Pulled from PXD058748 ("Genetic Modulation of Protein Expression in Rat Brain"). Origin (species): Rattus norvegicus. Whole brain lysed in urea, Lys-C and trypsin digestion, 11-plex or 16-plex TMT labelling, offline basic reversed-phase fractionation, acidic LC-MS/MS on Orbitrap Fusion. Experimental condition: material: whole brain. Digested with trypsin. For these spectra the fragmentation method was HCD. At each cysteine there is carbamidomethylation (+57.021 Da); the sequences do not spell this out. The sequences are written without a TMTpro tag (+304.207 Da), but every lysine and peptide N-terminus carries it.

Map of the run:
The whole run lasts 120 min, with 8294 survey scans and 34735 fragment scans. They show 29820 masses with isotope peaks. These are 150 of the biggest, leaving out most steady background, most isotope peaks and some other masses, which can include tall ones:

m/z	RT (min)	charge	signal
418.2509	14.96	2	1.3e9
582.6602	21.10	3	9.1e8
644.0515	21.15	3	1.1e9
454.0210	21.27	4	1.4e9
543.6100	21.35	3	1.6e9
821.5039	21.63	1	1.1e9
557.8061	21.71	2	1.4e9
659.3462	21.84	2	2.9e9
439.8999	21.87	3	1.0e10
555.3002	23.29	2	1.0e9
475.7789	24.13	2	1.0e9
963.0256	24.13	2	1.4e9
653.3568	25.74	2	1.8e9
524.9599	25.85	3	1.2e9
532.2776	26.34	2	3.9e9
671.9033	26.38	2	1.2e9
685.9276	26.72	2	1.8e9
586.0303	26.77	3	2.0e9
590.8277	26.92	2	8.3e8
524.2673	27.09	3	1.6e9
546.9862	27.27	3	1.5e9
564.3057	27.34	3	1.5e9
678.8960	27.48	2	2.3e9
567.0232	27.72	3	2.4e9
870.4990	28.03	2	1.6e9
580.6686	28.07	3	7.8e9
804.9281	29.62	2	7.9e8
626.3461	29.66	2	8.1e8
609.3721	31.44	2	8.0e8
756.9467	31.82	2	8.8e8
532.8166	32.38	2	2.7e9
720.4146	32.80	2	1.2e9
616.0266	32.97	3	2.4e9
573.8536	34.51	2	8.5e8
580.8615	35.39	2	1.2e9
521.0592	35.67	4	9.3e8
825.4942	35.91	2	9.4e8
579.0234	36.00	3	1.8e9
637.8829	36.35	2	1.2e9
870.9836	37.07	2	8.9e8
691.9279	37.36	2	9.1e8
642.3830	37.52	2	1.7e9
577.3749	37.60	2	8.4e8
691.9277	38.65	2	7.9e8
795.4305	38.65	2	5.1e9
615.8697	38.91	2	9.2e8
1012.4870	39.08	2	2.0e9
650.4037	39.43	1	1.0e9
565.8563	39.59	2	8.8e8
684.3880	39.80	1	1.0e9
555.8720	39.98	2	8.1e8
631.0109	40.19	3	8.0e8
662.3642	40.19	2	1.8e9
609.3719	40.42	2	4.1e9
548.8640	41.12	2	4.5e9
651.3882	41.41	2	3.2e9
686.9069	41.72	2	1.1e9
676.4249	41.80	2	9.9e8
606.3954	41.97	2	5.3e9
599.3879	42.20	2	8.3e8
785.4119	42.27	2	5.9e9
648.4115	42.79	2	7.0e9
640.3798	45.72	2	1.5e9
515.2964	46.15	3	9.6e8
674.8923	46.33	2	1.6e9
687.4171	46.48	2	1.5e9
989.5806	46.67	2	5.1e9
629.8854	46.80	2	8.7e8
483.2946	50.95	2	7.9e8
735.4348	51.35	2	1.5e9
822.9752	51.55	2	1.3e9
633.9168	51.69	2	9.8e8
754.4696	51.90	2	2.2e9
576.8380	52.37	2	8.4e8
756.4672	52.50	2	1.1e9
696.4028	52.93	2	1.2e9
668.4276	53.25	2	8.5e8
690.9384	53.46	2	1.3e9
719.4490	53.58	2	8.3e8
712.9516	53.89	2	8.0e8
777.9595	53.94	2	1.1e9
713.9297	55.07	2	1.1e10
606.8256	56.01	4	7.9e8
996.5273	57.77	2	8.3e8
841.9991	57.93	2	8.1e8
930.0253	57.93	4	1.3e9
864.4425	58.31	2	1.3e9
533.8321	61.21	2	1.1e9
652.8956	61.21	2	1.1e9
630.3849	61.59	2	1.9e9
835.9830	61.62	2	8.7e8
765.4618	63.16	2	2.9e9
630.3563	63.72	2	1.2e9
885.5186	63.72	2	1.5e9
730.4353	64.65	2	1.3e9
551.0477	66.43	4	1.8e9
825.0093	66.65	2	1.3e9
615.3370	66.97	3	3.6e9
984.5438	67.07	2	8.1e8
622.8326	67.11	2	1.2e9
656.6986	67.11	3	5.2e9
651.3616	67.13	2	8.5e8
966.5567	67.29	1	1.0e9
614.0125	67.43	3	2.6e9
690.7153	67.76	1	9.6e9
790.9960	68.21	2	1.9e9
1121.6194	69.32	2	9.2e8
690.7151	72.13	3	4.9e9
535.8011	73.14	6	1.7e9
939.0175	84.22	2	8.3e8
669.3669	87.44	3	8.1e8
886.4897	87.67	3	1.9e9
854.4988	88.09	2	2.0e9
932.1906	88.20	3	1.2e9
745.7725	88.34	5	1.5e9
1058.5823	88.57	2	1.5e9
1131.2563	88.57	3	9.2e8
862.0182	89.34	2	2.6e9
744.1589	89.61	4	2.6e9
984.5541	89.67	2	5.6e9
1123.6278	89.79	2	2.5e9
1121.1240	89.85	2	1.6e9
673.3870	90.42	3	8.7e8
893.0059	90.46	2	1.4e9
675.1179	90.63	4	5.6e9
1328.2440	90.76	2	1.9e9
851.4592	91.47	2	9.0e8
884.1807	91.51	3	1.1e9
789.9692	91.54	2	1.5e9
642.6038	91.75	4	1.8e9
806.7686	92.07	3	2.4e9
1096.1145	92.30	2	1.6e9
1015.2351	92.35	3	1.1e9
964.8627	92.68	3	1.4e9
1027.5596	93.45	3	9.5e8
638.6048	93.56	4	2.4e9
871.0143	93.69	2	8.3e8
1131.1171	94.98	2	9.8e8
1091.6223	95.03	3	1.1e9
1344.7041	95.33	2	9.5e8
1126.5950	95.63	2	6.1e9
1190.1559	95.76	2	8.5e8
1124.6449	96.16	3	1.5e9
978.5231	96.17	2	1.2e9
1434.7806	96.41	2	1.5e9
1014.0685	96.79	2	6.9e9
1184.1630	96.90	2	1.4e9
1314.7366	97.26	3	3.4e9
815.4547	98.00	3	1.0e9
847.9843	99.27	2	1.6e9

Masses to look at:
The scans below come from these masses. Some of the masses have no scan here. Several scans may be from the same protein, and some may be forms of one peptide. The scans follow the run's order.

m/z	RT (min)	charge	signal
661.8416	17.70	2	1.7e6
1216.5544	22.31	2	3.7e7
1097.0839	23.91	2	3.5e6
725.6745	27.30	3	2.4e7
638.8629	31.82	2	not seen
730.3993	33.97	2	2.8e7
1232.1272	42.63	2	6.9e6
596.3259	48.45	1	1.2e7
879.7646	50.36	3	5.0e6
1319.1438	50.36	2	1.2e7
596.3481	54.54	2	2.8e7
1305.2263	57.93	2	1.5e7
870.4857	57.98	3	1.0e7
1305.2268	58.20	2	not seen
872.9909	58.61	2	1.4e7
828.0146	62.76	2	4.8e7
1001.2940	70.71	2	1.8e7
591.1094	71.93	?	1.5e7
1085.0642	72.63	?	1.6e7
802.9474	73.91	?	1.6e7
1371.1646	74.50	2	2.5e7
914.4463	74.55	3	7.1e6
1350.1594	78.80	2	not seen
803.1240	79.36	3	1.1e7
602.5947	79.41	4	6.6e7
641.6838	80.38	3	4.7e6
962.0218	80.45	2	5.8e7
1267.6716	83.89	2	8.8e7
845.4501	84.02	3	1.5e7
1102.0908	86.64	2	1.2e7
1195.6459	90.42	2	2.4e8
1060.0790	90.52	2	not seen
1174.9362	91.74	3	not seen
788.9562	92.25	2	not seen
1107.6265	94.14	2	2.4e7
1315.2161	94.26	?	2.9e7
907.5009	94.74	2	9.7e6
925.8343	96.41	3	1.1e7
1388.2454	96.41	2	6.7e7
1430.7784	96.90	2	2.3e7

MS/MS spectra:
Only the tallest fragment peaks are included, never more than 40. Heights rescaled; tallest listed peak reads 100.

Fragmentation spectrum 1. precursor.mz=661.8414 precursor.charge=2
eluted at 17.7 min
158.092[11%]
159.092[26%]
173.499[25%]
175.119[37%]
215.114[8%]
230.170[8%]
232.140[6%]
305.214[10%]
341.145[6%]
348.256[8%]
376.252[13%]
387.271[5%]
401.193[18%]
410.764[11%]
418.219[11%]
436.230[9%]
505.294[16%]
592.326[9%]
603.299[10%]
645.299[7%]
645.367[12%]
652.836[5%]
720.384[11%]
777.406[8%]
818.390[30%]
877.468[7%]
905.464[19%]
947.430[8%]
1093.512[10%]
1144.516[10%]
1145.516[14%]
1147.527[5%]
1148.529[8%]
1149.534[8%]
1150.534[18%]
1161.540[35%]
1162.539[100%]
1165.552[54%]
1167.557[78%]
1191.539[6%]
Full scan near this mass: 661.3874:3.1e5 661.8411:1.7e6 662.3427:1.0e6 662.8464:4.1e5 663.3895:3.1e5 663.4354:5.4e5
Best match: AESQGQWGR (prob. 99%)
Ions assigned:
* 175.119 = y1
* 818.390 = y7
* 159.092 = imm(W)
* 905.464 = b6
* 401.193 = y3-NH3
* 505.294 = b2
* 376.252 = b1
* 158.092 = y1-NH3
* 720.384 = b4
* 418.219 = y3
* 603.299 = y5
* 305.214 = cleaved tag
* 592.326 = b3
* 947.430 = y8
* 777.406 = b5
* 215.114 = y2-NH3
* 348.256 = a1
* 877.468 = a6
* 232.140 = y2
* 652.836 = parent-H2O^2+

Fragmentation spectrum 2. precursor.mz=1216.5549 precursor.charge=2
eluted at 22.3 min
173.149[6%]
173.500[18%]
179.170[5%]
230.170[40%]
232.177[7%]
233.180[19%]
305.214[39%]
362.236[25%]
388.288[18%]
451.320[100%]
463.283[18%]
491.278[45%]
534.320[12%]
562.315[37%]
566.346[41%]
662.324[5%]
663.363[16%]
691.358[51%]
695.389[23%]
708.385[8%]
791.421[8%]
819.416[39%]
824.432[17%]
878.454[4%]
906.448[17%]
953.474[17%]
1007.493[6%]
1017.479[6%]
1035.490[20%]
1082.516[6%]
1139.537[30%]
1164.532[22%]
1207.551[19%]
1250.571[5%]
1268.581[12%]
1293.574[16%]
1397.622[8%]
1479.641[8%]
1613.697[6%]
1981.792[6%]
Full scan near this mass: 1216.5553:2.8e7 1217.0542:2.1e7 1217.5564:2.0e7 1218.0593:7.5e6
Best match: GEAEQSEEEGEEEEDK (prob. 99%)
Ions assigned:
* 451.320 = y1
* 691.358 = b4
* 491.278 = b2
* 566.346 = y2
* 819.416 = b5
* 305.214 = cleaved tag
* 562.315 = b3
* 1139.537 = y7
* 362.236 = b1
* 695.389 = y3
* 1164.532 = b8
* 1035.490 = b7
* 1207.551 = parent-H2O^2+
* 463.283 = a2
* 953.474 = y5
* 906.448 = b6
* 824.432 = y4
* 1293.574 = b9
* 663.363 = a4
* 1268.581 = y8
* 534.320 = a3
* 791.421 = a5
* 1479.641 = b11
* 1397.622 = y9
* 1082.516 = y6
* 1007.493 = a7
* 1981.792 = b15
* 1613.697 = y11
* 1017.479 = b7-H2O
* 1250.571 = y8-H2O
* 878.454 = a6

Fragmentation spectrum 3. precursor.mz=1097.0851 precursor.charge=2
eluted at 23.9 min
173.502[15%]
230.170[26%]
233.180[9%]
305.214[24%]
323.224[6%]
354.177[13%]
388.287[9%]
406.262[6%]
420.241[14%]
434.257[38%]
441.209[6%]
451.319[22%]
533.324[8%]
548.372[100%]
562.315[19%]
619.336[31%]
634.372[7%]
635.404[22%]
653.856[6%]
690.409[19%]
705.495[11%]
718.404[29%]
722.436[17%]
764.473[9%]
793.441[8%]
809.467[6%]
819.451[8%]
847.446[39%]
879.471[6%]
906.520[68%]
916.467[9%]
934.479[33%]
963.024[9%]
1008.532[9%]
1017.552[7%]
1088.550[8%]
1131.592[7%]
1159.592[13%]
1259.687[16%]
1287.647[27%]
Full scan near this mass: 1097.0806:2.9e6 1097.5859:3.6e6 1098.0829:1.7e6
Best match: EQGVESPGAQPSSSPK (prob. 99%)
Ions assigned:
* 548.372 = y2
* 906.520 = y6
* 847.446 = b5
* 434.257 = b1
* 934.479 = b6
* 619.336 = b3
* 718.404 = b4
* 1287.647 = b10
* 305.214 = cleaved tag
* 635.404 = y3
* 451.319 = y1
* 562.315 = b2
* 690.409 = a4
* 722.436 = y4
* 1259.687 = y10
* 354.177 = internal-PGAQ
* 1159.592 = b9
* 916.467 = b6-H2O
* 1088.550 = b8
* 819.451 = a5
* 1017.552 = y7-NH3
* 1131.592 = a9
* 406.262 = a1
* 809.467 = y5

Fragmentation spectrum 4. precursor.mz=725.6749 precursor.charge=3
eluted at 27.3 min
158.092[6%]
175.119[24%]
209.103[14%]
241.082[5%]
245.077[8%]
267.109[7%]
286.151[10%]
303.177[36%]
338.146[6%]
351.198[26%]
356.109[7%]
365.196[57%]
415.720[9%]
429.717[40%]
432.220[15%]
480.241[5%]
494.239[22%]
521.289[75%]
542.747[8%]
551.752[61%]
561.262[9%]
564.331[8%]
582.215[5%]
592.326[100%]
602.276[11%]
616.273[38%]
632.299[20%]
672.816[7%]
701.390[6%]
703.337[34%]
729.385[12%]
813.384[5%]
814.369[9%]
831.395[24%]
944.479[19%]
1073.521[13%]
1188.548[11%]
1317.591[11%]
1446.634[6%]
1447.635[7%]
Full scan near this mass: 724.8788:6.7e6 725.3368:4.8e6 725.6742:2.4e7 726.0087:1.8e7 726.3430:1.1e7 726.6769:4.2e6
Best match: TDAHEEDELQAAEEQR (prob. 99%)
Ions assigned:
* 592.326 = b3
* 521.289 = b2
* 551.752 = b7^2+
* 365.196 = b4^2+
* 429.717 = b5^2+
* 616.273 = b8^2+
* 303.177 = y2
* 703.337 = y6
* 175.119 = y1
* 831.395 = y7
* 494.239 = b6^2+
* 632.299 = y5
* 944.479 = y8
* 432.220 = y3
* 209.103 = internal-AH
* 1073.521 = y9
* 729.385 = b4
* 1188.548 = y10
* 1317.591 = y11
* 286.151 = y2-NH3
* 814.369 = y7-NH3
* 561.262 = y4
* 564.331 = a3
* 245.077 = internal-ED
* 542.747 = b7-H2O^2+
* 267.109 = internal-HE
* 1447.635 = y12 M+1
* 672.816 = b9^2+
* 701.390 = a4
* 158.092 = y1-NH3
* 1446.634 = y12
* 338.146 = internal-AHE
* 813.384 = y7-H2O

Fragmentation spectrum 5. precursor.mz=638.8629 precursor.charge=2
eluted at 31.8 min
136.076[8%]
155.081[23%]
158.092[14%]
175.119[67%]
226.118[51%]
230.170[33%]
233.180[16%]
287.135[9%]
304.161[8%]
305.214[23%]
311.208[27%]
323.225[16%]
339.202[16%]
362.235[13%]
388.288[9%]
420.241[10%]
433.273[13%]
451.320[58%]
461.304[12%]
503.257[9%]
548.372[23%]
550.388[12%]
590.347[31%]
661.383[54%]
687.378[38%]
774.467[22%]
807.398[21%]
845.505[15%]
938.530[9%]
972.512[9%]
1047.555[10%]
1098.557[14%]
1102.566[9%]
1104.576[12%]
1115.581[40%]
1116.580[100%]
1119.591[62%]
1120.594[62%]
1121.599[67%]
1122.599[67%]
Best match: GVEALAQER (prob. 99%)
Ions assigned:
* 175.119 = y1
* 661.383 = b4
* 687.378 = y6
* 590.347 = b3
* 305.214 = cleaved tag
* 774.467 = b5
* 845.505 = b6
* 158.092 = y1-NH3
* 362.235 = b1
* 461.304 = b2
* 287.135 = y2-NH3
* 503.257 = y4
* 304.161 = y2

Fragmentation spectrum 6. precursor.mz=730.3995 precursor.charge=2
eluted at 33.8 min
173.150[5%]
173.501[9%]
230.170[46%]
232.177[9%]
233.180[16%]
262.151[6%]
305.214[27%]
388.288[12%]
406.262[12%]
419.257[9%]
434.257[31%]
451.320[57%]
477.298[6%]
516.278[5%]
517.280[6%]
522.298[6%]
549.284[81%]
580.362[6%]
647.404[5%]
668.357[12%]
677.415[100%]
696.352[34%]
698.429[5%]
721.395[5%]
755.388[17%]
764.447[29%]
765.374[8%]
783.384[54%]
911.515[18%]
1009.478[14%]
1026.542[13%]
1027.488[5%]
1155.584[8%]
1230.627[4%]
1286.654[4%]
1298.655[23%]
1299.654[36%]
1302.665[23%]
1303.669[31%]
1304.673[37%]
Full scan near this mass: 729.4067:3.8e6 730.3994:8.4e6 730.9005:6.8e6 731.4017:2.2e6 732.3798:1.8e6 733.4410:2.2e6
Best match: EDFSPEK (prob. 99%)
Ions assigned:
* 677.415 = y3
* 549.284 = b2
* 451.320 = y1
* 783.384 = b4
* 696.352 = b3
* 434.257 = b1
* 764.447 = y4
* 305.214 = cleaved tag
* 911.515 = y5
* 755.388 = a4
* 1009.478 = b6
* 1026.542 = y6
* 406.262 = a1
* 668.357 = a3
* 765.374 = b4-H2O
* 580.362 = y2
* 721.395 = parent-H2O^2+

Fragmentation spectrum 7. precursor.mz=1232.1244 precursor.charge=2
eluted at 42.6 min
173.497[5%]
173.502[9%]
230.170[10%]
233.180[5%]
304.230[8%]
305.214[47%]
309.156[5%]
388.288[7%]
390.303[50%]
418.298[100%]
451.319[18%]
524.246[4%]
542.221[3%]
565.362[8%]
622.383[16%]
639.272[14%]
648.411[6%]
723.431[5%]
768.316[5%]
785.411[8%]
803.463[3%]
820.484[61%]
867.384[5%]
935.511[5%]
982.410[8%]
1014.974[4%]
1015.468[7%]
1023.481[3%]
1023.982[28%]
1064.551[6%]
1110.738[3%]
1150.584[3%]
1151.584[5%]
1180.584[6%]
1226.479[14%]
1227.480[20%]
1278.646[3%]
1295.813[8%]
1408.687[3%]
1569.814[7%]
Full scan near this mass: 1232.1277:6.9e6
Best match: LPPNTNDEVDEDPTGNK (prob. 99%)
Ions assigned:
* 418.298 = b1
* 820.484 = y5
* 390.303 = a1
* 305.214 = cleaved tag
* 451.319 = y1
* 622.383 = y3
* 639.272 = internal-PPNTND
* 565.362 = y2
* 1015.468 = y16-NH3^2+ M+1
* 1064.551 = y7
* 935.511 = y6
* 723.431 = y4
* 309.156 = internal-PPN
* 524.246 = internal-PPNTN
* 1014.974 = y16-NH3^2+
* 542.221 = internal-PNTND
* 1278.646 = y9
* 803.463 = y5-NH3
* 1023.481 = y16^2+

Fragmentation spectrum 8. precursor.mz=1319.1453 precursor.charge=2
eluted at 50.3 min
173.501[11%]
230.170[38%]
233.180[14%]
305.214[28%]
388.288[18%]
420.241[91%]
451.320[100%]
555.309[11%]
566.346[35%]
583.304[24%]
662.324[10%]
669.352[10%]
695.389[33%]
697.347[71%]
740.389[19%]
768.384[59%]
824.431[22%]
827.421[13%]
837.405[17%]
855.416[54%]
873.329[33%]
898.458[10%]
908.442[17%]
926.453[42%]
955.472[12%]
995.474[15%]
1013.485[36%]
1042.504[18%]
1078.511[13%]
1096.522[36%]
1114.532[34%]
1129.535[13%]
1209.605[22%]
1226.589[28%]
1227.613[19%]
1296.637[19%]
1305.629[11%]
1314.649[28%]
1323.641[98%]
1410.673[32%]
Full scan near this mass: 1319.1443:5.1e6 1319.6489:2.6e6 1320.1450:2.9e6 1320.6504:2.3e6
Best match: DYNASASTISPPSSMEEDK (prob. 99%)
Ions assigned:
* 451.320 = y1
* 1323.641 = y9
* 420.241 = b1
* 697.347 = b3
* 768.384 = b4
* 855.416 = b5
* 926.453 = b6
* 1096.522 = b8-H2O
* 1013.485 = b7
* 566.346 = y2
* 1114.532 = b8
* 695.389 = y3
* 1410.673 = y10
* 1226.589 = y8
* 305.214 = cleaved tag
* 1314.649 = b10
* 583.304 = b2
* 824.431 = y4
* 1209.605 = b9-H2O
* 740.389 = a4
* 1227.613 = b9
* 1296.637 = b10-H2O
* 1042.504 = y6
* 837.405 = b5-H2O
* 908.442 = b6-H2O
* 995.474 = b7-H2O
* 1129.535 = y7
* 827.421 = a5
* 955.472 = y5
* 555.309 = a2
* 1305.629 = y9-H2O
* 898.458 = a6
* 669.352 = a3
* 662.324 = y9^2+

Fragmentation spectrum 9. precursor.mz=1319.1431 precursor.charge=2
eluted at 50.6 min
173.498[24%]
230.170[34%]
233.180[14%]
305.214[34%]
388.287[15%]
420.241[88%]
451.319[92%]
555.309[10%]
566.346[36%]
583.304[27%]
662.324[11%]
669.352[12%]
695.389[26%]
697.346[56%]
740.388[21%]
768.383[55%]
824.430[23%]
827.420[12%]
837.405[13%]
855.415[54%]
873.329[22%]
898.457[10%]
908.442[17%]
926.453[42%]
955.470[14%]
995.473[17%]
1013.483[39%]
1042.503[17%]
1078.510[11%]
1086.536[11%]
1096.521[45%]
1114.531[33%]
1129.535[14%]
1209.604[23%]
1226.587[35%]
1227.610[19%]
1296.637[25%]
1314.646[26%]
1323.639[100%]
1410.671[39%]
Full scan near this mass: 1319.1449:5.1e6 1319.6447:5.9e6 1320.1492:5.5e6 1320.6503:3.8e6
The same precursor as scan 8 and at about the same time. The peaks in common include scan 8's y4, y5, y6, y7, y8, y9, y9^2+ and y10.
Best match: DYNASASTISPPSSMEEDK (prob. 99%)
Ions assigned:
* 1323.639 = y9
* 451.319 = y1
* 420.241 = b1
* 697.346 = b3
* 768.383 = b4
* 855.415 = b5
* 1096.521 = b8-H2O
* 926.453 = b6
* 1013.483 = b7
* 1410.671 = y10
* 566.346 = y2
* 1226.587 = y8
* 305.214 = cleaved tag
* 1114.531 = b8
* 583.304 = b2
* 695.389 = y3
* 1314.646 = b10
* 1296.637 = b10-H2O
* 824.430 = y4
* 1209.604 = b9-H2O
* 740.388 = a4
* 1227.610 = b9
* 995.473 = b7-H2O
* 1042.503 = y6
* 908.442 = b6-H2O
* 1129.535 = y7
* 955.470 = y5
* 837.405 = b5-H2O
* 669.352 = a3
* 827.420 = a5
* 662.324 = y9^2+
* 1086.536 = a8
* 555.309 = a2
* 898.457 = a6

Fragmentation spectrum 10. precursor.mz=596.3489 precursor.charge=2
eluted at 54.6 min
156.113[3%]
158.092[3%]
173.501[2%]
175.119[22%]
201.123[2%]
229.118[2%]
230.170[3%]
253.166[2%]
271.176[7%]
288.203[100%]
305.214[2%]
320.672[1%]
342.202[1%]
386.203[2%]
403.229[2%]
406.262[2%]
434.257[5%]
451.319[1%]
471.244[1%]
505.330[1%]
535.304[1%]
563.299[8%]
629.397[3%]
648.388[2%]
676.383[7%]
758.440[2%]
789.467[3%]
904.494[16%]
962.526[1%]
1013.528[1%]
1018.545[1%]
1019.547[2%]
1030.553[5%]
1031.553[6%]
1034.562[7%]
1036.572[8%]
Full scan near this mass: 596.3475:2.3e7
Best match: EELLDIR (prob. 85%) / other (prob. 15%)
Ions assigned:
* 288.203 = y2
* 175.119 = y1
* 904.494 = b5
* 563.299 = b2
* 676.383 = b3
* 271.176 = y2-NH3
* 434.257 = b1
* 158.092 = y1-NH3
* 789.467 = b4
* 629.397 = y5
* 758.440 = y6
* 305.214 = cleaved tag
* 201.123 = internal-LD-CO
* 406.262 = a1
* 648.388 = a3
* 403.229 = y3
* 386.203 = y3-NH3
* 229.118 = internal-LD
* 535.304 = a2
* 342.202 = internal-LLD
* 471.244 = internal-ELLD

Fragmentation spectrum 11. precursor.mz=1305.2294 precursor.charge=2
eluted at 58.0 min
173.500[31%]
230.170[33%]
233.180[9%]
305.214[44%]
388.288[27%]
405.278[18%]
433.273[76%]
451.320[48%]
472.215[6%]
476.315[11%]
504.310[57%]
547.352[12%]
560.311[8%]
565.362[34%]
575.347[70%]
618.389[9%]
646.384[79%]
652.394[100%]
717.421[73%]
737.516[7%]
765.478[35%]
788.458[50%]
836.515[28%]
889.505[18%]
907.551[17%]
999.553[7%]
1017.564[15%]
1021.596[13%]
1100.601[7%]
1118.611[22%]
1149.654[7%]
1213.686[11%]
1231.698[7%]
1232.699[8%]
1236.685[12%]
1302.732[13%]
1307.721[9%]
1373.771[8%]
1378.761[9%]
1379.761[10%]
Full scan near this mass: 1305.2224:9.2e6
Best match: QAAAAATQTIAASQNAAISNK (prob. 99%)
Ions assigned:
* 652.394 = y3
* 646.384 = b4
* 433.273 = b1
* 717.421 = b5
* 575.347 = b3
* 504.310 = b2
* 788.458 = b6
* 451.320 = y1
* 305.214 = cleaved tag
* 765.478 = y4
* 565.362 = y2
* 836.515 = y5
* 1118.611 = b9
* 405.278 = a1
* 889.505 = b7
* 907.551 = y6
* 1017.564 = b8
* 1302.732 = b11
* 1021.596 = y7
* 547.352 = a3
* 1236.685 = y9
* 1213.686 = b10-H2O
* 476.315 = a2
* 1379.761 = y11 M+1
* 1307.721 = y10
* 618.389 = a4
* 1378.761 = y11
* 1232.699 = b10 M+1
* 1373.771 = b12
* 999.553 = b8-H2O
* 1100.601 = b9-H2O
* 1149.654 = y8
* 1231.698 = b10

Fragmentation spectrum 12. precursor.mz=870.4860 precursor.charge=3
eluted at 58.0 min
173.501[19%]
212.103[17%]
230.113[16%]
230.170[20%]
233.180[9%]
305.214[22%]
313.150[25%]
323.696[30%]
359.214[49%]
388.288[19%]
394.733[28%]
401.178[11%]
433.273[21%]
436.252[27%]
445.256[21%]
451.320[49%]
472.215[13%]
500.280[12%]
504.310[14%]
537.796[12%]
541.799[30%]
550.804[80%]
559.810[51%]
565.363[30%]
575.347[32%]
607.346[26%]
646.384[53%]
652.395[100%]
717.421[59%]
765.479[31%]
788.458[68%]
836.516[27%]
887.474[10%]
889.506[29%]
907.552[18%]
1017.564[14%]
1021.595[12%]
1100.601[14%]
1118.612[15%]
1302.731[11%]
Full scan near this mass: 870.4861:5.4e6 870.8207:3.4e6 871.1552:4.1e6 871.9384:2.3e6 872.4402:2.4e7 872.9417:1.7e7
The same neutral mass as scan 11, in a different charge state and at about the same time. The peaks in common include that scan's b11, y1, y2, y3, y4, y5, y6 and y7.
Best match: QAAAAATQTIAASQNAAISNK (prob. 99%)
Ions assigned:
* 652.395 = y3
* 788.458 = b6
* 717.421 = b5
* 646.384 = b4
* 451.320 = y1
* 575.347 = b3
* 765.479 = y4
* 565.363 = y2
* 889.506 = b7
* 836.516 = y5
* 305.214 = cleaved tag
* 433.273 = b1
* 907.552 = y6
* 212.103 = internal-TQ-H2O
* 230.113 = internal-TQ
* 1118.612 = b9
* 1017.564 = b8
* 1100.601 = b9-H2O
* 504.310 = b2
* 1021.595 = y7
* 1302.731 = b11
* 401.178 = internal-ASQN

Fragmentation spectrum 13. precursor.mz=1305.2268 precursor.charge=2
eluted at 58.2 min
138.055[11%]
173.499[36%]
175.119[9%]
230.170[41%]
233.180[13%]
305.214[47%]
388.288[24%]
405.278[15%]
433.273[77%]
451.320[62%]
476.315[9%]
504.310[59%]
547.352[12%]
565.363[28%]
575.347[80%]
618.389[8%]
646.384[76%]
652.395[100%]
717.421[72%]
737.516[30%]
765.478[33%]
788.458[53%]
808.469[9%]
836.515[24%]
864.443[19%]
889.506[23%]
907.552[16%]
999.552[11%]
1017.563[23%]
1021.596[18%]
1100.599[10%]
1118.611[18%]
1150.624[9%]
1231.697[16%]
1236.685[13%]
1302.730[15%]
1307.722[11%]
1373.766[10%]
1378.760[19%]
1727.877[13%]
Same neutral mass as scan 12, in a different charge state and at about the same time. Recurring here: that scan's b11, y1, y2, y3, y4, y5, y6 and y7.
Best match: QAAAAATQTIAASQNAAISNK (prob. 99%)
Ions assigned:
* 652.395 = y3
* 575.347 = b3
* 433.273 = b1
* 646.384 = b4
* 717.421 = b5
* 451.320 = y1
* 504.310 = b2
* 788.458 = b6
* 305.214 = cleaved tag
* 765.478 = y4
* 565.363 = y2
* 836.515 = y5
* 1017.563 = b8
* 889.506 = b7
* 1378.760 = y11
* 1118.611 = b9
* 1021.596 = y7
* 907.552 = y6
* 1231.697 = b10
* 405.278 = a1
* 1302.730 = b11
* 1236.685 = y9
* 547.352 = a3
* 999.552 = b8-H2O
* 1307.722 = y10
* 1100.599 = b9-H2O
* 1373.766 = b12
* 476.315 = a2
* 618.389 = a4

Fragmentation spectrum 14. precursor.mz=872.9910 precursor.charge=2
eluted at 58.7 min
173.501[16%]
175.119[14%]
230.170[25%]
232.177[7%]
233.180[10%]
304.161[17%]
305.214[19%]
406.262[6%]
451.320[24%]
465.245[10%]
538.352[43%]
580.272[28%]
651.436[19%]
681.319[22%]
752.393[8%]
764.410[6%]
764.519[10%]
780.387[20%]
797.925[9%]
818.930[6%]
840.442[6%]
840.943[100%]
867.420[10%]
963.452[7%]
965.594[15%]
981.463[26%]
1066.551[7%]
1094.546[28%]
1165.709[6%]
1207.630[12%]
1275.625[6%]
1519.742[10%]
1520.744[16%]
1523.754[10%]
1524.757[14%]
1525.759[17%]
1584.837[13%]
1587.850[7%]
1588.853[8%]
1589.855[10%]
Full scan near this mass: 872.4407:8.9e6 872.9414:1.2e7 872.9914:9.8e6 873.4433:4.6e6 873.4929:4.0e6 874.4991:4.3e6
Best match: CDTVSNLISK (prob. 99%)
Ions assigned:
* 538.352 = y2
* 580.272 = b2
* 1094.546 = b7
* 981.463 = b6
* 451.320 = y1
* 681.319 = b3
* 780.387 = b4
* 651.436 = y3
* 305.214 = cleaved tag
* 965.594 = y6
* 1207.630 = b8
* 465.245 = b1
* 764.519 = y4
* 867.420 = b5
* 752.393 = a4
* 963.452 = b6-H2O
* 1066.551 = a7
* 1165.709 = y8

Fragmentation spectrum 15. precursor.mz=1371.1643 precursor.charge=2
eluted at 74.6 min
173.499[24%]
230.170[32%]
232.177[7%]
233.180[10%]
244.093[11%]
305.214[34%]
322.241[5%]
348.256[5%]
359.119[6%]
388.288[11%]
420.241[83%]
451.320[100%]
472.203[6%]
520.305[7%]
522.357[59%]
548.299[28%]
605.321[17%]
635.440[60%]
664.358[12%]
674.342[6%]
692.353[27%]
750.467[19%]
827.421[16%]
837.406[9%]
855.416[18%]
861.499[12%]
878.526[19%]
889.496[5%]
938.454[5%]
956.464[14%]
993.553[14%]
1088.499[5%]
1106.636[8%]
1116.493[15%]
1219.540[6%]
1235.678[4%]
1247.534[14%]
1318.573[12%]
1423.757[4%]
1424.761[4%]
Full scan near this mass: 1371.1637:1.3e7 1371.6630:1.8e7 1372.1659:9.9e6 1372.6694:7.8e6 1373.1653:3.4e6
Best match: DQGSYTCMASTELDQDLAK (prob. 99%)
Ions assigned:
* 451.320 = y1
* 420.241 = b1
* 635.440 = y3
* 522.357 = y2
* 305.214 = cleaved tag
* 548.299 = b2
* 692.353 = b4
* 750.467 = y4
* 878.526 = y5
* 855.416 = b5
* 605.321 = b3
* 827.421 = a5
* 1116.493 = b7
* 956.464 = b6
* 993.553 = y6
* 1247.534 = b8
* 664.358 = a4
* 1318.573 = b9
* 861.499 = y5-NH3
* 244.093 = internal-DQ
* 837.406 = b5-H2O
* 1106.636 = y7
* 520.305 = a2
* 674.342 = b4-H2O
* 472.203 = internal-LDQD
* 359.119 = internal-DQD
* 1219.540 = a8
* 1088.499 = a7
* 938.454 = b6-H2O
* 1235.678 = y8
* 1424.761 = y10 M+1
* 1423.757 = y10

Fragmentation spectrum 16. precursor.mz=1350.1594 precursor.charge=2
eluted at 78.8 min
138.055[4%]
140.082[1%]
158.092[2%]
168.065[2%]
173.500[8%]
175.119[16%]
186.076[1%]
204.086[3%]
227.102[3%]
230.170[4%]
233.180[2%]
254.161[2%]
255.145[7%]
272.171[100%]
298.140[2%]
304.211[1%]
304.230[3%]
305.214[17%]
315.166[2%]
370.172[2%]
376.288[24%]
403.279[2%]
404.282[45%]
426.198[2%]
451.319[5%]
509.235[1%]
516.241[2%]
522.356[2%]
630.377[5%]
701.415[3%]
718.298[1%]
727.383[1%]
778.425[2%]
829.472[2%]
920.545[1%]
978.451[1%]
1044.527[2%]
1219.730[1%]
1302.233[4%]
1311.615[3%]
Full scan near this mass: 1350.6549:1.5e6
Best match: VPEAQTGQASDYGLFLSDEDPR (prob. 90%)
Ions assigned:
* 272.171 = y2
* 404.282 = b1
* 376.288 = a1
* 305.214 = cleaved tag
* 175.119 = y1
* 255.145 = y2-NH3
* 630.377 = b3
* 1311.615 = y11
* 227.102 = internal-PE
* 701.415 = b4
* 158.092 = y1-NH3
* 254.161 = y2-H2O
* 516.241 = y4
* 298.140 = internal-PEA
* 426.198 = internal-PEAQ
* 370.172 = y3-NH3
* 829.472 = b5
* 978.451 = y8
* 718.298 = y6

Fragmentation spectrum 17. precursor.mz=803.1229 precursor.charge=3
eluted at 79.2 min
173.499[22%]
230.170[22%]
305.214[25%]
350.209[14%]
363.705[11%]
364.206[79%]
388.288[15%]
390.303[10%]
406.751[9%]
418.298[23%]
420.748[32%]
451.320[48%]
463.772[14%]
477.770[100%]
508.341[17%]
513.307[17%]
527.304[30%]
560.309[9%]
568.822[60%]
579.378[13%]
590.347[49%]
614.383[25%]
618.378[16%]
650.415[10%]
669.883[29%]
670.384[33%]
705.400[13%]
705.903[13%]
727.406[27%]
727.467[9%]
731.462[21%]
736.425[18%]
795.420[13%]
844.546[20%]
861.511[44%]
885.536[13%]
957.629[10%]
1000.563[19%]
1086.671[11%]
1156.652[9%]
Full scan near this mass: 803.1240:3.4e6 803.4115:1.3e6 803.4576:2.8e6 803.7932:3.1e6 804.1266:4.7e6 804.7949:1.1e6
Best match: LAELLLEHDAHPNAAGK (prob. 99%)
Ions assigned:
* 451.320 = y1
* 861.511 = y6
* 670.384 = b9^2+ M+1
* 669.883 = b9^2+
* 305.214 = cleaved tag
* 418.298 = b1
* 731.462 = b4
* 844.546 = b5
* 508.341 = y2
* 618.378 = b3
* 579.378 = y3
* 705.903 = b10^2+ M+1
* 705.400 = b10^2+
* 1086.671 = b7
* 390.303 = a1
* 650.415 = y4
* 957.629 = b6

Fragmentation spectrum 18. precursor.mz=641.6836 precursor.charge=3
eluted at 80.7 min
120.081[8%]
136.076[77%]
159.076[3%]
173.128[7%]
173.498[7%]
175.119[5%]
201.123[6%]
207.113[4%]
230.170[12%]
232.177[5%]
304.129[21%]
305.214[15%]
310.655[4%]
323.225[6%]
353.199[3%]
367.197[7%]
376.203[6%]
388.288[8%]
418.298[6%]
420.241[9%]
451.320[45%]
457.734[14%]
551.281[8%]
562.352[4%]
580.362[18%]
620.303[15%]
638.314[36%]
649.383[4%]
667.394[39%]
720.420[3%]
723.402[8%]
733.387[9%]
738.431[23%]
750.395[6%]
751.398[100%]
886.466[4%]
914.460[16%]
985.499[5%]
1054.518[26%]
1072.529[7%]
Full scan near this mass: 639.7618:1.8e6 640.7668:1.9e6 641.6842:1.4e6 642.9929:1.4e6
Best match: DMSLYASLASEK (prob. 99%)
Ions assigned:
* 751.398 = b4
* 136.076 = imm(Y)
* 451.320 = y1
* 667.394 = y3
* 638.314 = b3
* 1054.518 = b7-H2O
* 738.431 = y4
* 580.362 = y2
* 914.460 = b5
* 620.303 = b3-H2O
* 305.214 = cleaved tag
* 420.241 = b1
* 733.387 = b4-H2O
* 723.402 = a4
* 551.281 = b2
* 1072.529 = b7
* 173.128 = internal-SL-CO
* 201.123 = internal-SL
* 985.499 = b6
* 562.352 = y2-H2O
* 649.383 = y3-H2O
* 886.466 = a5
* 159.076 = internal-AS
* 720.420 = y4-H2O

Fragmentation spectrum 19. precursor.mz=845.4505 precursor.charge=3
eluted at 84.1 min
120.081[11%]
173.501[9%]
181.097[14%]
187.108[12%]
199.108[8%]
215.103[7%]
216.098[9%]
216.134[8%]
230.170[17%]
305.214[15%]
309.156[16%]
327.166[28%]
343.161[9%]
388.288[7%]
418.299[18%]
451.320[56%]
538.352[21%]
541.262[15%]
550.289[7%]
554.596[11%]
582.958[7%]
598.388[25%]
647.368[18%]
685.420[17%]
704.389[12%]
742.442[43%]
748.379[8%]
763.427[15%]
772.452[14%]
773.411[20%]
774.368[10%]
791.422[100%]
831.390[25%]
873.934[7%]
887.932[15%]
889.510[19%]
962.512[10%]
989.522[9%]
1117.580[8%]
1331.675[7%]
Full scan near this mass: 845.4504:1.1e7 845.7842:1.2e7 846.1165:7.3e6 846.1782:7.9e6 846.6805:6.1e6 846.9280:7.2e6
Best match: LGGDGSPTQVDVSQFGSFK (prob. 99%)
Ions assigned:
* 791.422 = b6
* 451.320 = y1
* 742.442 = y4
* 327.166 = internal-PTQ
* 598.388 = y2
* 773.411 = y11^2+
* 889.510 = y5
* 647.368 = b4
* 418.299 = b1
* 685.420 = y3
* 309.156 = internal-PTQ-H2O
* 763.427 = a6
* 541.262 = internal-PTQVD
* 305.214 = cleaved tag
* 181.097 = internal-PT-H2O
* 704.389 = b5
* 187.108 = internal-VS
* 120.081 = imm(F)
* 216.098 = internal-SQ
* 343.161 = internal-QVD
* 989.522 = b8
* 1117.580 = b9
* 199.108 = internal-PT
* 215.103 = internal-VD
* 1331.675 = b11

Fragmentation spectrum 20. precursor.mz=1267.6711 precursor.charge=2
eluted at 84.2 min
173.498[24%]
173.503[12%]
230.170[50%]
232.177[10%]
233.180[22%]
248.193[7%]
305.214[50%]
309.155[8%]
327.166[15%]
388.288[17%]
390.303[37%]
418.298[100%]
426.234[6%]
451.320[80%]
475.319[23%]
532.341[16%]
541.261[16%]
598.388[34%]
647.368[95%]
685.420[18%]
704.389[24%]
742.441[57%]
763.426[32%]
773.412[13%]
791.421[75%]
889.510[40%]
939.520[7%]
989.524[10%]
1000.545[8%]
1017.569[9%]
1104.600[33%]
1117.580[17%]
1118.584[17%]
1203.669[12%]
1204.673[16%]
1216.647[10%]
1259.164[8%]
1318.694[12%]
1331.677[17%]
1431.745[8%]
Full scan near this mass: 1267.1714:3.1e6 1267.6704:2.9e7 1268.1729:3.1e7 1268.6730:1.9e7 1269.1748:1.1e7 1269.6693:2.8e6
Same neutral mass as scan 19, in a different charge state and at about the same time. Recurring here: that scan's b9, b11, y1, y2, y3, y4, y5 and y11^2+.
Best match: LGGDGSPTQVDVSQFGSFK (prob. 99%)
Ions assigned:
* 418.298 = b1
* 647.368 = b4
* 451.320 = y1
* 791.421 = b6
* 742.441 = y4
* 305.214 = cleaved tag
* 889.510 = y5
* 390.303 = a1
* 598.388 = y2
* 1104.600 = y7
* 763.426 = a6
* 704.389 = b5
* 475.319 = b2
* 685.420 = y3
* 1331.677 = b11
* 1118.584 = b9 M+1
* 1117.580 = b9
* 541.261 = internal-PTQVD
* 532.341 = b3
* 1204.673 = y8 M+1
* 327.166 = internal-PTQ
* 773.412 = y11^2+
* 1203.669 = y8
* 1318.694 = y9
* 1216.647 = b10
* 989.524 = b8
* 1017.569 = y6
* 1000.545 = y6-NH3
* 309.155 = internal-PTQ-H2O
* 1259.164 = parent-NH3^2+
* 426.234 = internal-PTQV

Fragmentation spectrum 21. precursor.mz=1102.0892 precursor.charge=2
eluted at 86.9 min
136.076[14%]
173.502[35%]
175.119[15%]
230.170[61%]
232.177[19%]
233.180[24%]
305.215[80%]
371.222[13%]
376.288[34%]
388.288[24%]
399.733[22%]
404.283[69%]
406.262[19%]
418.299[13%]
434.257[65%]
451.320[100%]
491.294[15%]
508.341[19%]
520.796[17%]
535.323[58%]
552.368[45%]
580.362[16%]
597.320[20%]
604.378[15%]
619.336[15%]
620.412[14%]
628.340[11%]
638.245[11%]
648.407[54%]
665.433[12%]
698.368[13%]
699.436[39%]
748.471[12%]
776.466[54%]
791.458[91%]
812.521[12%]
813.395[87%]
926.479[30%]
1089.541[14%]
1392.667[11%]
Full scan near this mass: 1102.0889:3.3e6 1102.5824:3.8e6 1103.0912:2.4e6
Best match: EYTDIYSTNIFTK (prob. 99%)
Ions assigned:
* 451.320 = y1
* 813.395 = b4
* 305.215 = cleaved tag
* 434.257 = b1
* 552.368 = y2
* 699.436 = y3
* 926.479 = b5
* 597.320 = b2
* 406.262 = a1
* 1089.541 = b6
* 136.076 = imm(Y)
* 698.368 = b3
* 812.521 = y4

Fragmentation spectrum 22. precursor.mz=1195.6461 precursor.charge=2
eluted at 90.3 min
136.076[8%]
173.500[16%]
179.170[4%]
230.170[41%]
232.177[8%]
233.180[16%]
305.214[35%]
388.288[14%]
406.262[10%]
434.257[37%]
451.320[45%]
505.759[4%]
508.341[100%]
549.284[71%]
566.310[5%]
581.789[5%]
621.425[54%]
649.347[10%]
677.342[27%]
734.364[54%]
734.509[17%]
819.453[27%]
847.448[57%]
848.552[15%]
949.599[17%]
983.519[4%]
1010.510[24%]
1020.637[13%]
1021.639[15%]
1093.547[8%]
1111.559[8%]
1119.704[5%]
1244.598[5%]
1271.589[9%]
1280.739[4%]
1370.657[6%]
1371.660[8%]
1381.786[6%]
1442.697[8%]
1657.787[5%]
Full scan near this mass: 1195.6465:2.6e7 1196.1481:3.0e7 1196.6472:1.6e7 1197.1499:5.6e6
Best match: EDQGIYTCVATNILGK (prob. 99%)
Ions assigned:
* 508.341 = y2
* 549.284 = b2
* 847.448 = b5
* 621.425 = y3
* 734.364 = b4
* 451.320 = y1
* 434.257 = b1
* 305.214 = cleaved tag
* 677.342 = b3
* 819.453 = a5
* 1010.510 = b6
* 734.509 = y4
* 949.599 = y6
* 1021.639 = y7 M+1
* 848.552 = y5
* 1020.637 = y7
* 406.262 = a1
* 649.347 = a3
* 1271.589 = b8
* 136.076 = imm(Y)
* 1111.559 = b7
* 1093.547 = b7-H2O
* 1371.660 = b9 M+1
* 1370.657 = b9
* 1119.704 = y8

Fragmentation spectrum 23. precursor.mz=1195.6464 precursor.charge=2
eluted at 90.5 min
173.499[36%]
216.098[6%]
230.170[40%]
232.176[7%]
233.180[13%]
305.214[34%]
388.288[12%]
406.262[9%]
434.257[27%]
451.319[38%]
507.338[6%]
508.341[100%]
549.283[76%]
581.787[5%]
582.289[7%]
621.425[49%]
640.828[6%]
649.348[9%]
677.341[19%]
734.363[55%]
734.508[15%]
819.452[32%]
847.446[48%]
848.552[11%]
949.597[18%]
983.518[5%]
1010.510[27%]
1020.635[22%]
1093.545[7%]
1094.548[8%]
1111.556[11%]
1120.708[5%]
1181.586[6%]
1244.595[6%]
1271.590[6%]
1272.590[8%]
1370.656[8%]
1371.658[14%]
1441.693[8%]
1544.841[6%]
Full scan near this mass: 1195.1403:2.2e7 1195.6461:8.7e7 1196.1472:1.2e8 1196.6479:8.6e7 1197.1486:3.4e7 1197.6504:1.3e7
The same precursor as scan 22 and at about the same time. Recurring here: that scan's b9, y1, y2, y3, y4, y5, y6 and y7.
Best match: EDQGIYTCVATNILGK (prob. 99%)
Ions assigned:
* 508.341 = y2
* 549.283 = b2
* 734.363 = b4
* 621.425 = y3
* 847.446 = b5
* 451.319 = y1
* 305.214 = cleaved tag
* 819.452 = a5
* 434.257 = b1
* 1010.510 = b6
* 1020.635 = y7
* 677.341 = b3
* 949.597 = y6
* 734.508 = y4
* 848.552 = y5
* 1111.556 = b7
* 406.262 = a1
* 649.348 = a3
* 1272.590 = b8 M+1
* 1370.656 = b9
* 1094.548 = b7-H2O M+1
* 1441.693 = b10
* 1093.545 = b7-H2O
* 216.098 = internal-TN
* 1271.590 = b8

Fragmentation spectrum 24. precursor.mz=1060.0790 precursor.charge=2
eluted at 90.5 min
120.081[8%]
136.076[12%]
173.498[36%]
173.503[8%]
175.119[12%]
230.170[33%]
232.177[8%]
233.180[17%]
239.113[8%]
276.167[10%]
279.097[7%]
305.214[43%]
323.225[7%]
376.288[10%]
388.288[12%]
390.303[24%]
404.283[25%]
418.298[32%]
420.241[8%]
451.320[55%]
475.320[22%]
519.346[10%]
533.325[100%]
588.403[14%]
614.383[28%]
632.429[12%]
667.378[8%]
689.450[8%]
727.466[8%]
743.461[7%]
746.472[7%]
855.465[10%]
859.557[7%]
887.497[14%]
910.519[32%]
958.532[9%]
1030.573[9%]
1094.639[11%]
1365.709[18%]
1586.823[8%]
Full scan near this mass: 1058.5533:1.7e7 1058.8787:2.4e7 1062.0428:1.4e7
Best match: LDPLTGEMACIYK (prob. 90%)
Ions assigned:
* 533.325 = b2
* 451.320 = y1
* 305.214 = cleaved tag
* 418.298 = b1
* 614.383 = y2
* 390.303 = a1
* 887.497 = y4
* 136.076 = imm(Y)
* 958.532 = y5
* 1030.573 = b7
* 727.466 = y3
* 1586.823 = y11
* 743.461 = b4

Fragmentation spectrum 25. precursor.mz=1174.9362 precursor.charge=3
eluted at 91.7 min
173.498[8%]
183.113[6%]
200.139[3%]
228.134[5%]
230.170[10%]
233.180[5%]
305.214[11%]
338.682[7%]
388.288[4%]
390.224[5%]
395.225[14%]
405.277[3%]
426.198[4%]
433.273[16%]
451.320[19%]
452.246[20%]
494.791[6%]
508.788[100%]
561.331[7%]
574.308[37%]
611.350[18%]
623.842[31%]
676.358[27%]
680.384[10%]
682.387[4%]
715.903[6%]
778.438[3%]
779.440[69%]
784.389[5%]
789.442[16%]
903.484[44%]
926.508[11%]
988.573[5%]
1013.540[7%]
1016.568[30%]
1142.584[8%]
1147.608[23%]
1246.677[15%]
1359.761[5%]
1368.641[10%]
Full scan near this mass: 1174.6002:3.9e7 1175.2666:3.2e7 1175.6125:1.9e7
Best match: QQDLNIMVLASSSTVVM[Oxidation]QDESFPACK (prob. 90%)
Ions assigned:
* 779.440 = y4
* 903.484 = b5
* 1016.568 = b6
* 676.358 = b3
* 1147.608 = b7
* 451.320 = y1
* 611.350 = y2
* 789.442 = b4
* 433.273 = b1
* 1246.677 = b8
* 305.214 = cleaved tag
* 926.508 = y5
* 1368.641 = y9-NH3
* 1142.584 = y7
* 1013.540 = y6
* 561.331 = b2
* 390.224 = y4^2+
* 988.573 = a6
* 1359.761 = b9
* 228.134 = internal-LN
* 682.387 = y3
* 405.277 = a1
* 200.139 = internal-LN-CO

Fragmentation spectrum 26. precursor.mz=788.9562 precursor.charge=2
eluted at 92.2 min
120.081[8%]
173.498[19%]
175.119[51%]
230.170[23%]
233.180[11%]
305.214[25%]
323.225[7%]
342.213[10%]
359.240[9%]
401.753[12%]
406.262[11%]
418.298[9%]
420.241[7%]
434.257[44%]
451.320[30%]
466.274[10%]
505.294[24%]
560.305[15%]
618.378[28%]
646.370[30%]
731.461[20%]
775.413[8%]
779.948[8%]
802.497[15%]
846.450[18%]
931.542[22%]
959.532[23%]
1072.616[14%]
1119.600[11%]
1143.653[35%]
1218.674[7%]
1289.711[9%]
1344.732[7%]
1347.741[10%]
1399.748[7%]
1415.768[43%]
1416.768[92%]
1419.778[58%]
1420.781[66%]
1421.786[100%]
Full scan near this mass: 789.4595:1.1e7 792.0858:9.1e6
Best match: EALLAEMGVAIR (prob. 99%)
Ions assigned:
* 175.119 = y1
* 434.257 = b1
* 1143.653 = y11
* 646.370 = y6
* 618.378 = b3
* 305.214 = cleaved tag
* 505.294 = b2
* 959.532 = y9
* 931.542 = b6
* 731.461 = b4
* 846.450 = y8
* 802.497 = b5
* 1072.616 = y10
* 406.262 = a1
* 1119.600 = b8
* 342.213 = y3-NH3
* 359.240 = y3
* 1289.711 = b10
* 779.948 = parent-H2O^2+
* 775.413 = y7
* 1218.674 = b9

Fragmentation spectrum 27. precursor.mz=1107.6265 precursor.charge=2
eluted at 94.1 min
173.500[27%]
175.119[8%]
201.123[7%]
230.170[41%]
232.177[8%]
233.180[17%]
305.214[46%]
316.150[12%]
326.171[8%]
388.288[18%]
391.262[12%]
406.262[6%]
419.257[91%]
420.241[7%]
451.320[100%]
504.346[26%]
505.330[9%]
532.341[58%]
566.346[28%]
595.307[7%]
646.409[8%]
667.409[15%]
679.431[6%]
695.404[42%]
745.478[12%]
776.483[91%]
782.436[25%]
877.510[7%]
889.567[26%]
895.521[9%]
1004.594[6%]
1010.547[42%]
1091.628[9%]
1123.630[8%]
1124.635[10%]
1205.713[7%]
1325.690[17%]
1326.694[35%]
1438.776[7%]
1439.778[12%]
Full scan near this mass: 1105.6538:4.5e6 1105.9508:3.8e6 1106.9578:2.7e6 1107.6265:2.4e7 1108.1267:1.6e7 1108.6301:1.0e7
Best match: NLYSLDLSDLPLDK (prob. 99%)
Ions assigned:
* 451.320 = y1
* 776.483 = y4
* 419.257 = b1
* 532.341 = b2
* 305.214 = cleaved tag
* 695.404 = b3
* 1010.547 = b6
* 566.346 = y2
* 889.567 = y5
* 504.346 = a2
* 782.436 = b4
* 1325.690 = b9
* 667.409 = a3
* 316.150 = internal-SLD
* 391.262 = a1
* 1124.635 = b7 M+1
* 1091.628 = y7
* 895.521 = b5
* 326.171 = internal-DLP
* 1123.630 = b7
* 201.123 = internal-SL
* 877.510 = b5-H2O
* 1438.776 = b10
* 1004.594 = y6
* 679.431 = y3

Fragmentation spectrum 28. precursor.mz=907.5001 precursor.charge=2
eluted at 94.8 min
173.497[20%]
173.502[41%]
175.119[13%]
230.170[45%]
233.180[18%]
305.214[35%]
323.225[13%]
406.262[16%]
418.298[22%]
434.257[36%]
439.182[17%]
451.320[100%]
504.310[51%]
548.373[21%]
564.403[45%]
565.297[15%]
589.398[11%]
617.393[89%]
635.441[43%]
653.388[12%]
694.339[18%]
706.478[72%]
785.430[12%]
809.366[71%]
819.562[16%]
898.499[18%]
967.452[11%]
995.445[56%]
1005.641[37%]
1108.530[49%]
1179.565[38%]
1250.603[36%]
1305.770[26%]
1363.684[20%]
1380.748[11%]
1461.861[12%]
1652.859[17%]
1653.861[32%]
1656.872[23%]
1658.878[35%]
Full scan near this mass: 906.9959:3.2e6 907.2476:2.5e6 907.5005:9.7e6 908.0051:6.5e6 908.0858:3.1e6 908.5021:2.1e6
Best match: EMEDWIAALK (prob. 99%)
Ions assigned:
* 451.320 = y1
* 706.478 = y4
* 809.366 = b4
* 995.445 = b5
* 1108.530 = b6
* 564.403 = y2
* 635.441 = y3
* 1179.565 = b7
* 1005.641 = y6
* 434.257 = b1
* 1250.603 = b8
* 305.214 = cleaved tag
* 1363.684 = b9
* 898.499 = parent-H2O^2+
* 694.339 = b3
* 406.262 = a1
* 819.562 = y5
* 565.297 = b2
* 967.452 = a5
* 1380.748 = y9

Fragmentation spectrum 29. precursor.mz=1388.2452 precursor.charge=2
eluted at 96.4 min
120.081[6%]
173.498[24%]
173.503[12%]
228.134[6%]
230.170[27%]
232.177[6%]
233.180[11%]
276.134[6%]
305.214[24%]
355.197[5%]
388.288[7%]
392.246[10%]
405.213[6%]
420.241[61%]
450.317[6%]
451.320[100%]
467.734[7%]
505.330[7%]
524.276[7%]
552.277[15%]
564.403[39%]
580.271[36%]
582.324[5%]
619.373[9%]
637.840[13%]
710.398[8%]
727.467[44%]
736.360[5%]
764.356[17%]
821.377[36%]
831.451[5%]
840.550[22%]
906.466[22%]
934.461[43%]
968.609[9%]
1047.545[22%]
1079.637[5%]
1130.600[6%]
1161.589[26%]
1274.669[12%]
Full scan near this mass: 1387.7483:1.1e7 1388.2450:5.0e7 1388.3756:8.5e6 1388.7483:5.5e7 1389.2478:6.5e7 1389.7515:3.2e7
Best match: DCPSGILNLEEFQQLYIK (prob. 99%)
Ions assigned:
* 451.320 = y1
* 420.241 = b1
* 727.467 = y3
* 934.461 = b6
* 564.403 = y2
* 821.377 = b5
* 580.271 = b2
* 1161.589 = b8
* 305.214 = cleaved tag
* 840.550 = y4
* 1047.545 = b7
* 906.466 = a6
* 764.356 = b4
* 552.277 = a2
* 1274.669 = b9
* 392.246 = a1
* 968.609 = y5
* 228.134 = internal-LN
* 276.134 = internal-FQ
* 120.081 = imm(F)
* 405.213 = internal-QLY
* 582.324 = internal-PSGILN
* 355.197 = internal-PSGI
* 736.360 = a4
* 1079.637 = y6-NH3

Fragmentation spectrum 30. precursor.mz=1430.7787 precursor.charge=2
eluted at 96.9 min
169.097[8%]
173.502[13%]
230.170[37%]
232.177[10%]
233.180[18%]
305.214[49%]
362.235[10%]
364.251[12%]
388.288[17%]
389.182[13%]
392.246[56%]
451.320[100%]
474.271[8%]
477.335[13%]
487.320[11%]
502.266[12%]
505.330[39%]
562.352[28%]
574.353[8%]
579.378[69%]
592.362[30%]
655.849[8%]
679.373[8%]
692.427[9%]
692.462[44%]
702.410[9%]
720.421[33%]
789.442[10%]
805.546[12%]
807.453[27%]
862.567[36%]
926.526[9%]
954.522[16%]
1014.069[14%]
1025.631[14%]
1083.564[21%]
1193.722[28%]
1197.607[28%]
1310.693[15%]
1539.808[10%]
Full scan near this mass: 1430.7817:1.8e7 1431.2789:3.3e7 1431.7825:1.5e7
Best match: SLSQSFENLLDEPAYGLIQK (prob. 99%)
Ions assigned:
* 451.320 = y1
* 579.378 = y2
* 392.246 = b1
* 305.214 = cleaved tag
* 692.462 = y3
* 505.330 = b2
* 862.567 = y5
* 720.421 = b4
* 592.362 = b3
* 1193.722 = y8
* 1197.607 = b8
* 562.352 = y2-NH3
* 807.453 = b5
* 1083.564 = b7
* 954.522 = b6
* 1310.693 = b9
* 1025.631 = y6
* 477.335 = a2
* 389.182 = internal-PAYG
* 364.251 = a1
* 805.546 = y4
* 502.266 = internal-PAYGL
* 487.320 = b2-H2O
* 789.442 = b5-H2O
* 926.526 = a6
* 702.410 = b4-H2O
* 692.427 = a4
* 169.097 = internal-PA
* 574.353 = b3-H2O

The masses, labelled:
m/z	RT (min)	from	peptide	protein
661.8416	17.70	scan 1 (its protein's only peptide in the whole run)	AESQGQWGR	Dhcr7 (rests on one peptide)
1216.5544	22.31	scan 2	GEAEQSEEEGEEEEDK	Map1b
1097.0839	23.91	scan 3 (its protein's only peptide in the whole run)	EQGVESPGAQPSSSPK	Txlna (rests on one peptide)
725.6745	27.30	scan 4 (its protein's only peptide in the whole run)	TDAHEEDELQAAEEQR	Ccdc93 (rests on one peptide)
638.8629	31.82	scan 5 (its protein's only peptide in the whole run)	GVEALAQER	Fcsk (rests on one peptide)
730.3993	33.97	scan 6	EDFSPEK	Map1b
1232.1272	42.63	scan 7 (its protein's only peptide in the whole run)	LPPNTNDEVDEDPTGNK	Sf3b3 (rests on one peptide)
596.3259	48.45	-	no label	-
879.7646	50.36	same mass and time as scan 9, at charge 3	DYNASASTISPPSSMEEDK	Map1b
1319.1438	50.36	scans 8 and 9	DYNASASTISPPSSMEEDK	Map1b
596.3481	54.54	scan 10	EELLDIR	Cyth3
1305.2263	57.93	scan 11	QAAAAATQTIAASQNAAISNK	Tln2
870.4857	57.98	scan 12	QAAAAATQTIAASQNAAISNK	Tln2
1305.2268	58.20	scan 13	QAAAAATQTIAASQNAAISNK	Tln2
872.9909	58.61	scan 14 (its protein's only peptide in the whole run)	CDTVSNLISK	Itgb8 (rests on one peptide)
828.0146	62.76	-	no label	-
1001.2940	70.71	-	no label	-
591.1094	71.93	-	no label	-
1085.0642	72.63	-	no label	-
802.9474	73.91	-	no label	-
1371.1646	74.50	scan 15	DQGSYTCMASTELDQDLAK	Nfasc
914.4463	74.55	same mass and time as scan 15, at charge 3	DQGSYTCMASTELDQDLAK	Nfasc
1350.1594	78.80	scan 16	VPEAQTGQASDYGLFLSDEDPR	Tln2
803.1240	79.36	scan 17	LAELLLEHDAHPNAAGK	Ank1
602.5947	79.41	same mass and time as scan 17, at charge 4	LAELLLEHDAHPNAAGK	Ank1
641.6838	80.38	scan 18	DMSLYASLASEK	Map1b
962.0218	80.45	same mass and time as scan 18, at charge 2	DMSLYASLASEK	Map1b
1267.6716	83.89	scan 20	LGGDGSPTQVDVSQFGSFK	Map1b
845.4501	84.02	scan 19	LGGDGSPTQVDVSQFGSFK	Map1b
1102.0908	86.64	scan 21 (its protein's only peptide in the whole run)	EYTDIYSTNIFTK	Arsb (rests on one peptide)
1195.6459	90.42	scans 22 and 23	EDQGIYTCVATNILGK	Nfasc
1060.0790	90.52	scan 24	LDPLTGEMACIYK	Osbp2
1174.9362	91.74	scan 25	QQDLNIMVLASSSTVVM[Oxidation]QDESFPACK	Map1b
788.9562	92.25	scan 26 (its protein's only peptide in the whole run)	EALLAEMGVAIR	Kif1b (rests on one peptide)
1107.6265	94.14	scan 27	NLYSLDLSDLPLDK	Ralgapa1
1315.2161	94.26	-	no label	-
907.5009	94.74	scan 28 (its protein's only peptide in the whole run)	EMEDWIAALK	Dgkd (rests on one peptide)
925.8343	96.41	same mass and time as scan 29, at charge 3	DCPSGILNLEEFQQLYIK	Hpcal4
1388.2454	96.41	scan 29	DCPSGILNLEEFQQLYIK	Hpcal4
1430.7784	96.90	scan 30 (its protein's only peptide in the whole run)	SLSQSFENLLDEPAYGLIQK	Tbc1d15 (rests on one peptide)

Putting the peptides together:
- Scans 2, 6, 8, 9, 18, 19, 20 and 25: 6 peptides of Microtubule-associated protein 1B (Map1b, P15205). These scans cover residues 1004-1019, 1192-1210, 1462-1468, 1489-1507, 1751-1762 and 2433-2458 of its 2461 residues.
- Scans 11, 12, 13 and 16: 2 peptides of Talin 2 (Tln2, D3ZA84). These scans cover residues 40-61 and 928-948 of its 2559 residues.
- Scans 15, 22 and 23: 2 peptides of Neurofascin (Nfasc, P97685). These scans cover residues 494-509 and 586-604 of its 1240 residues.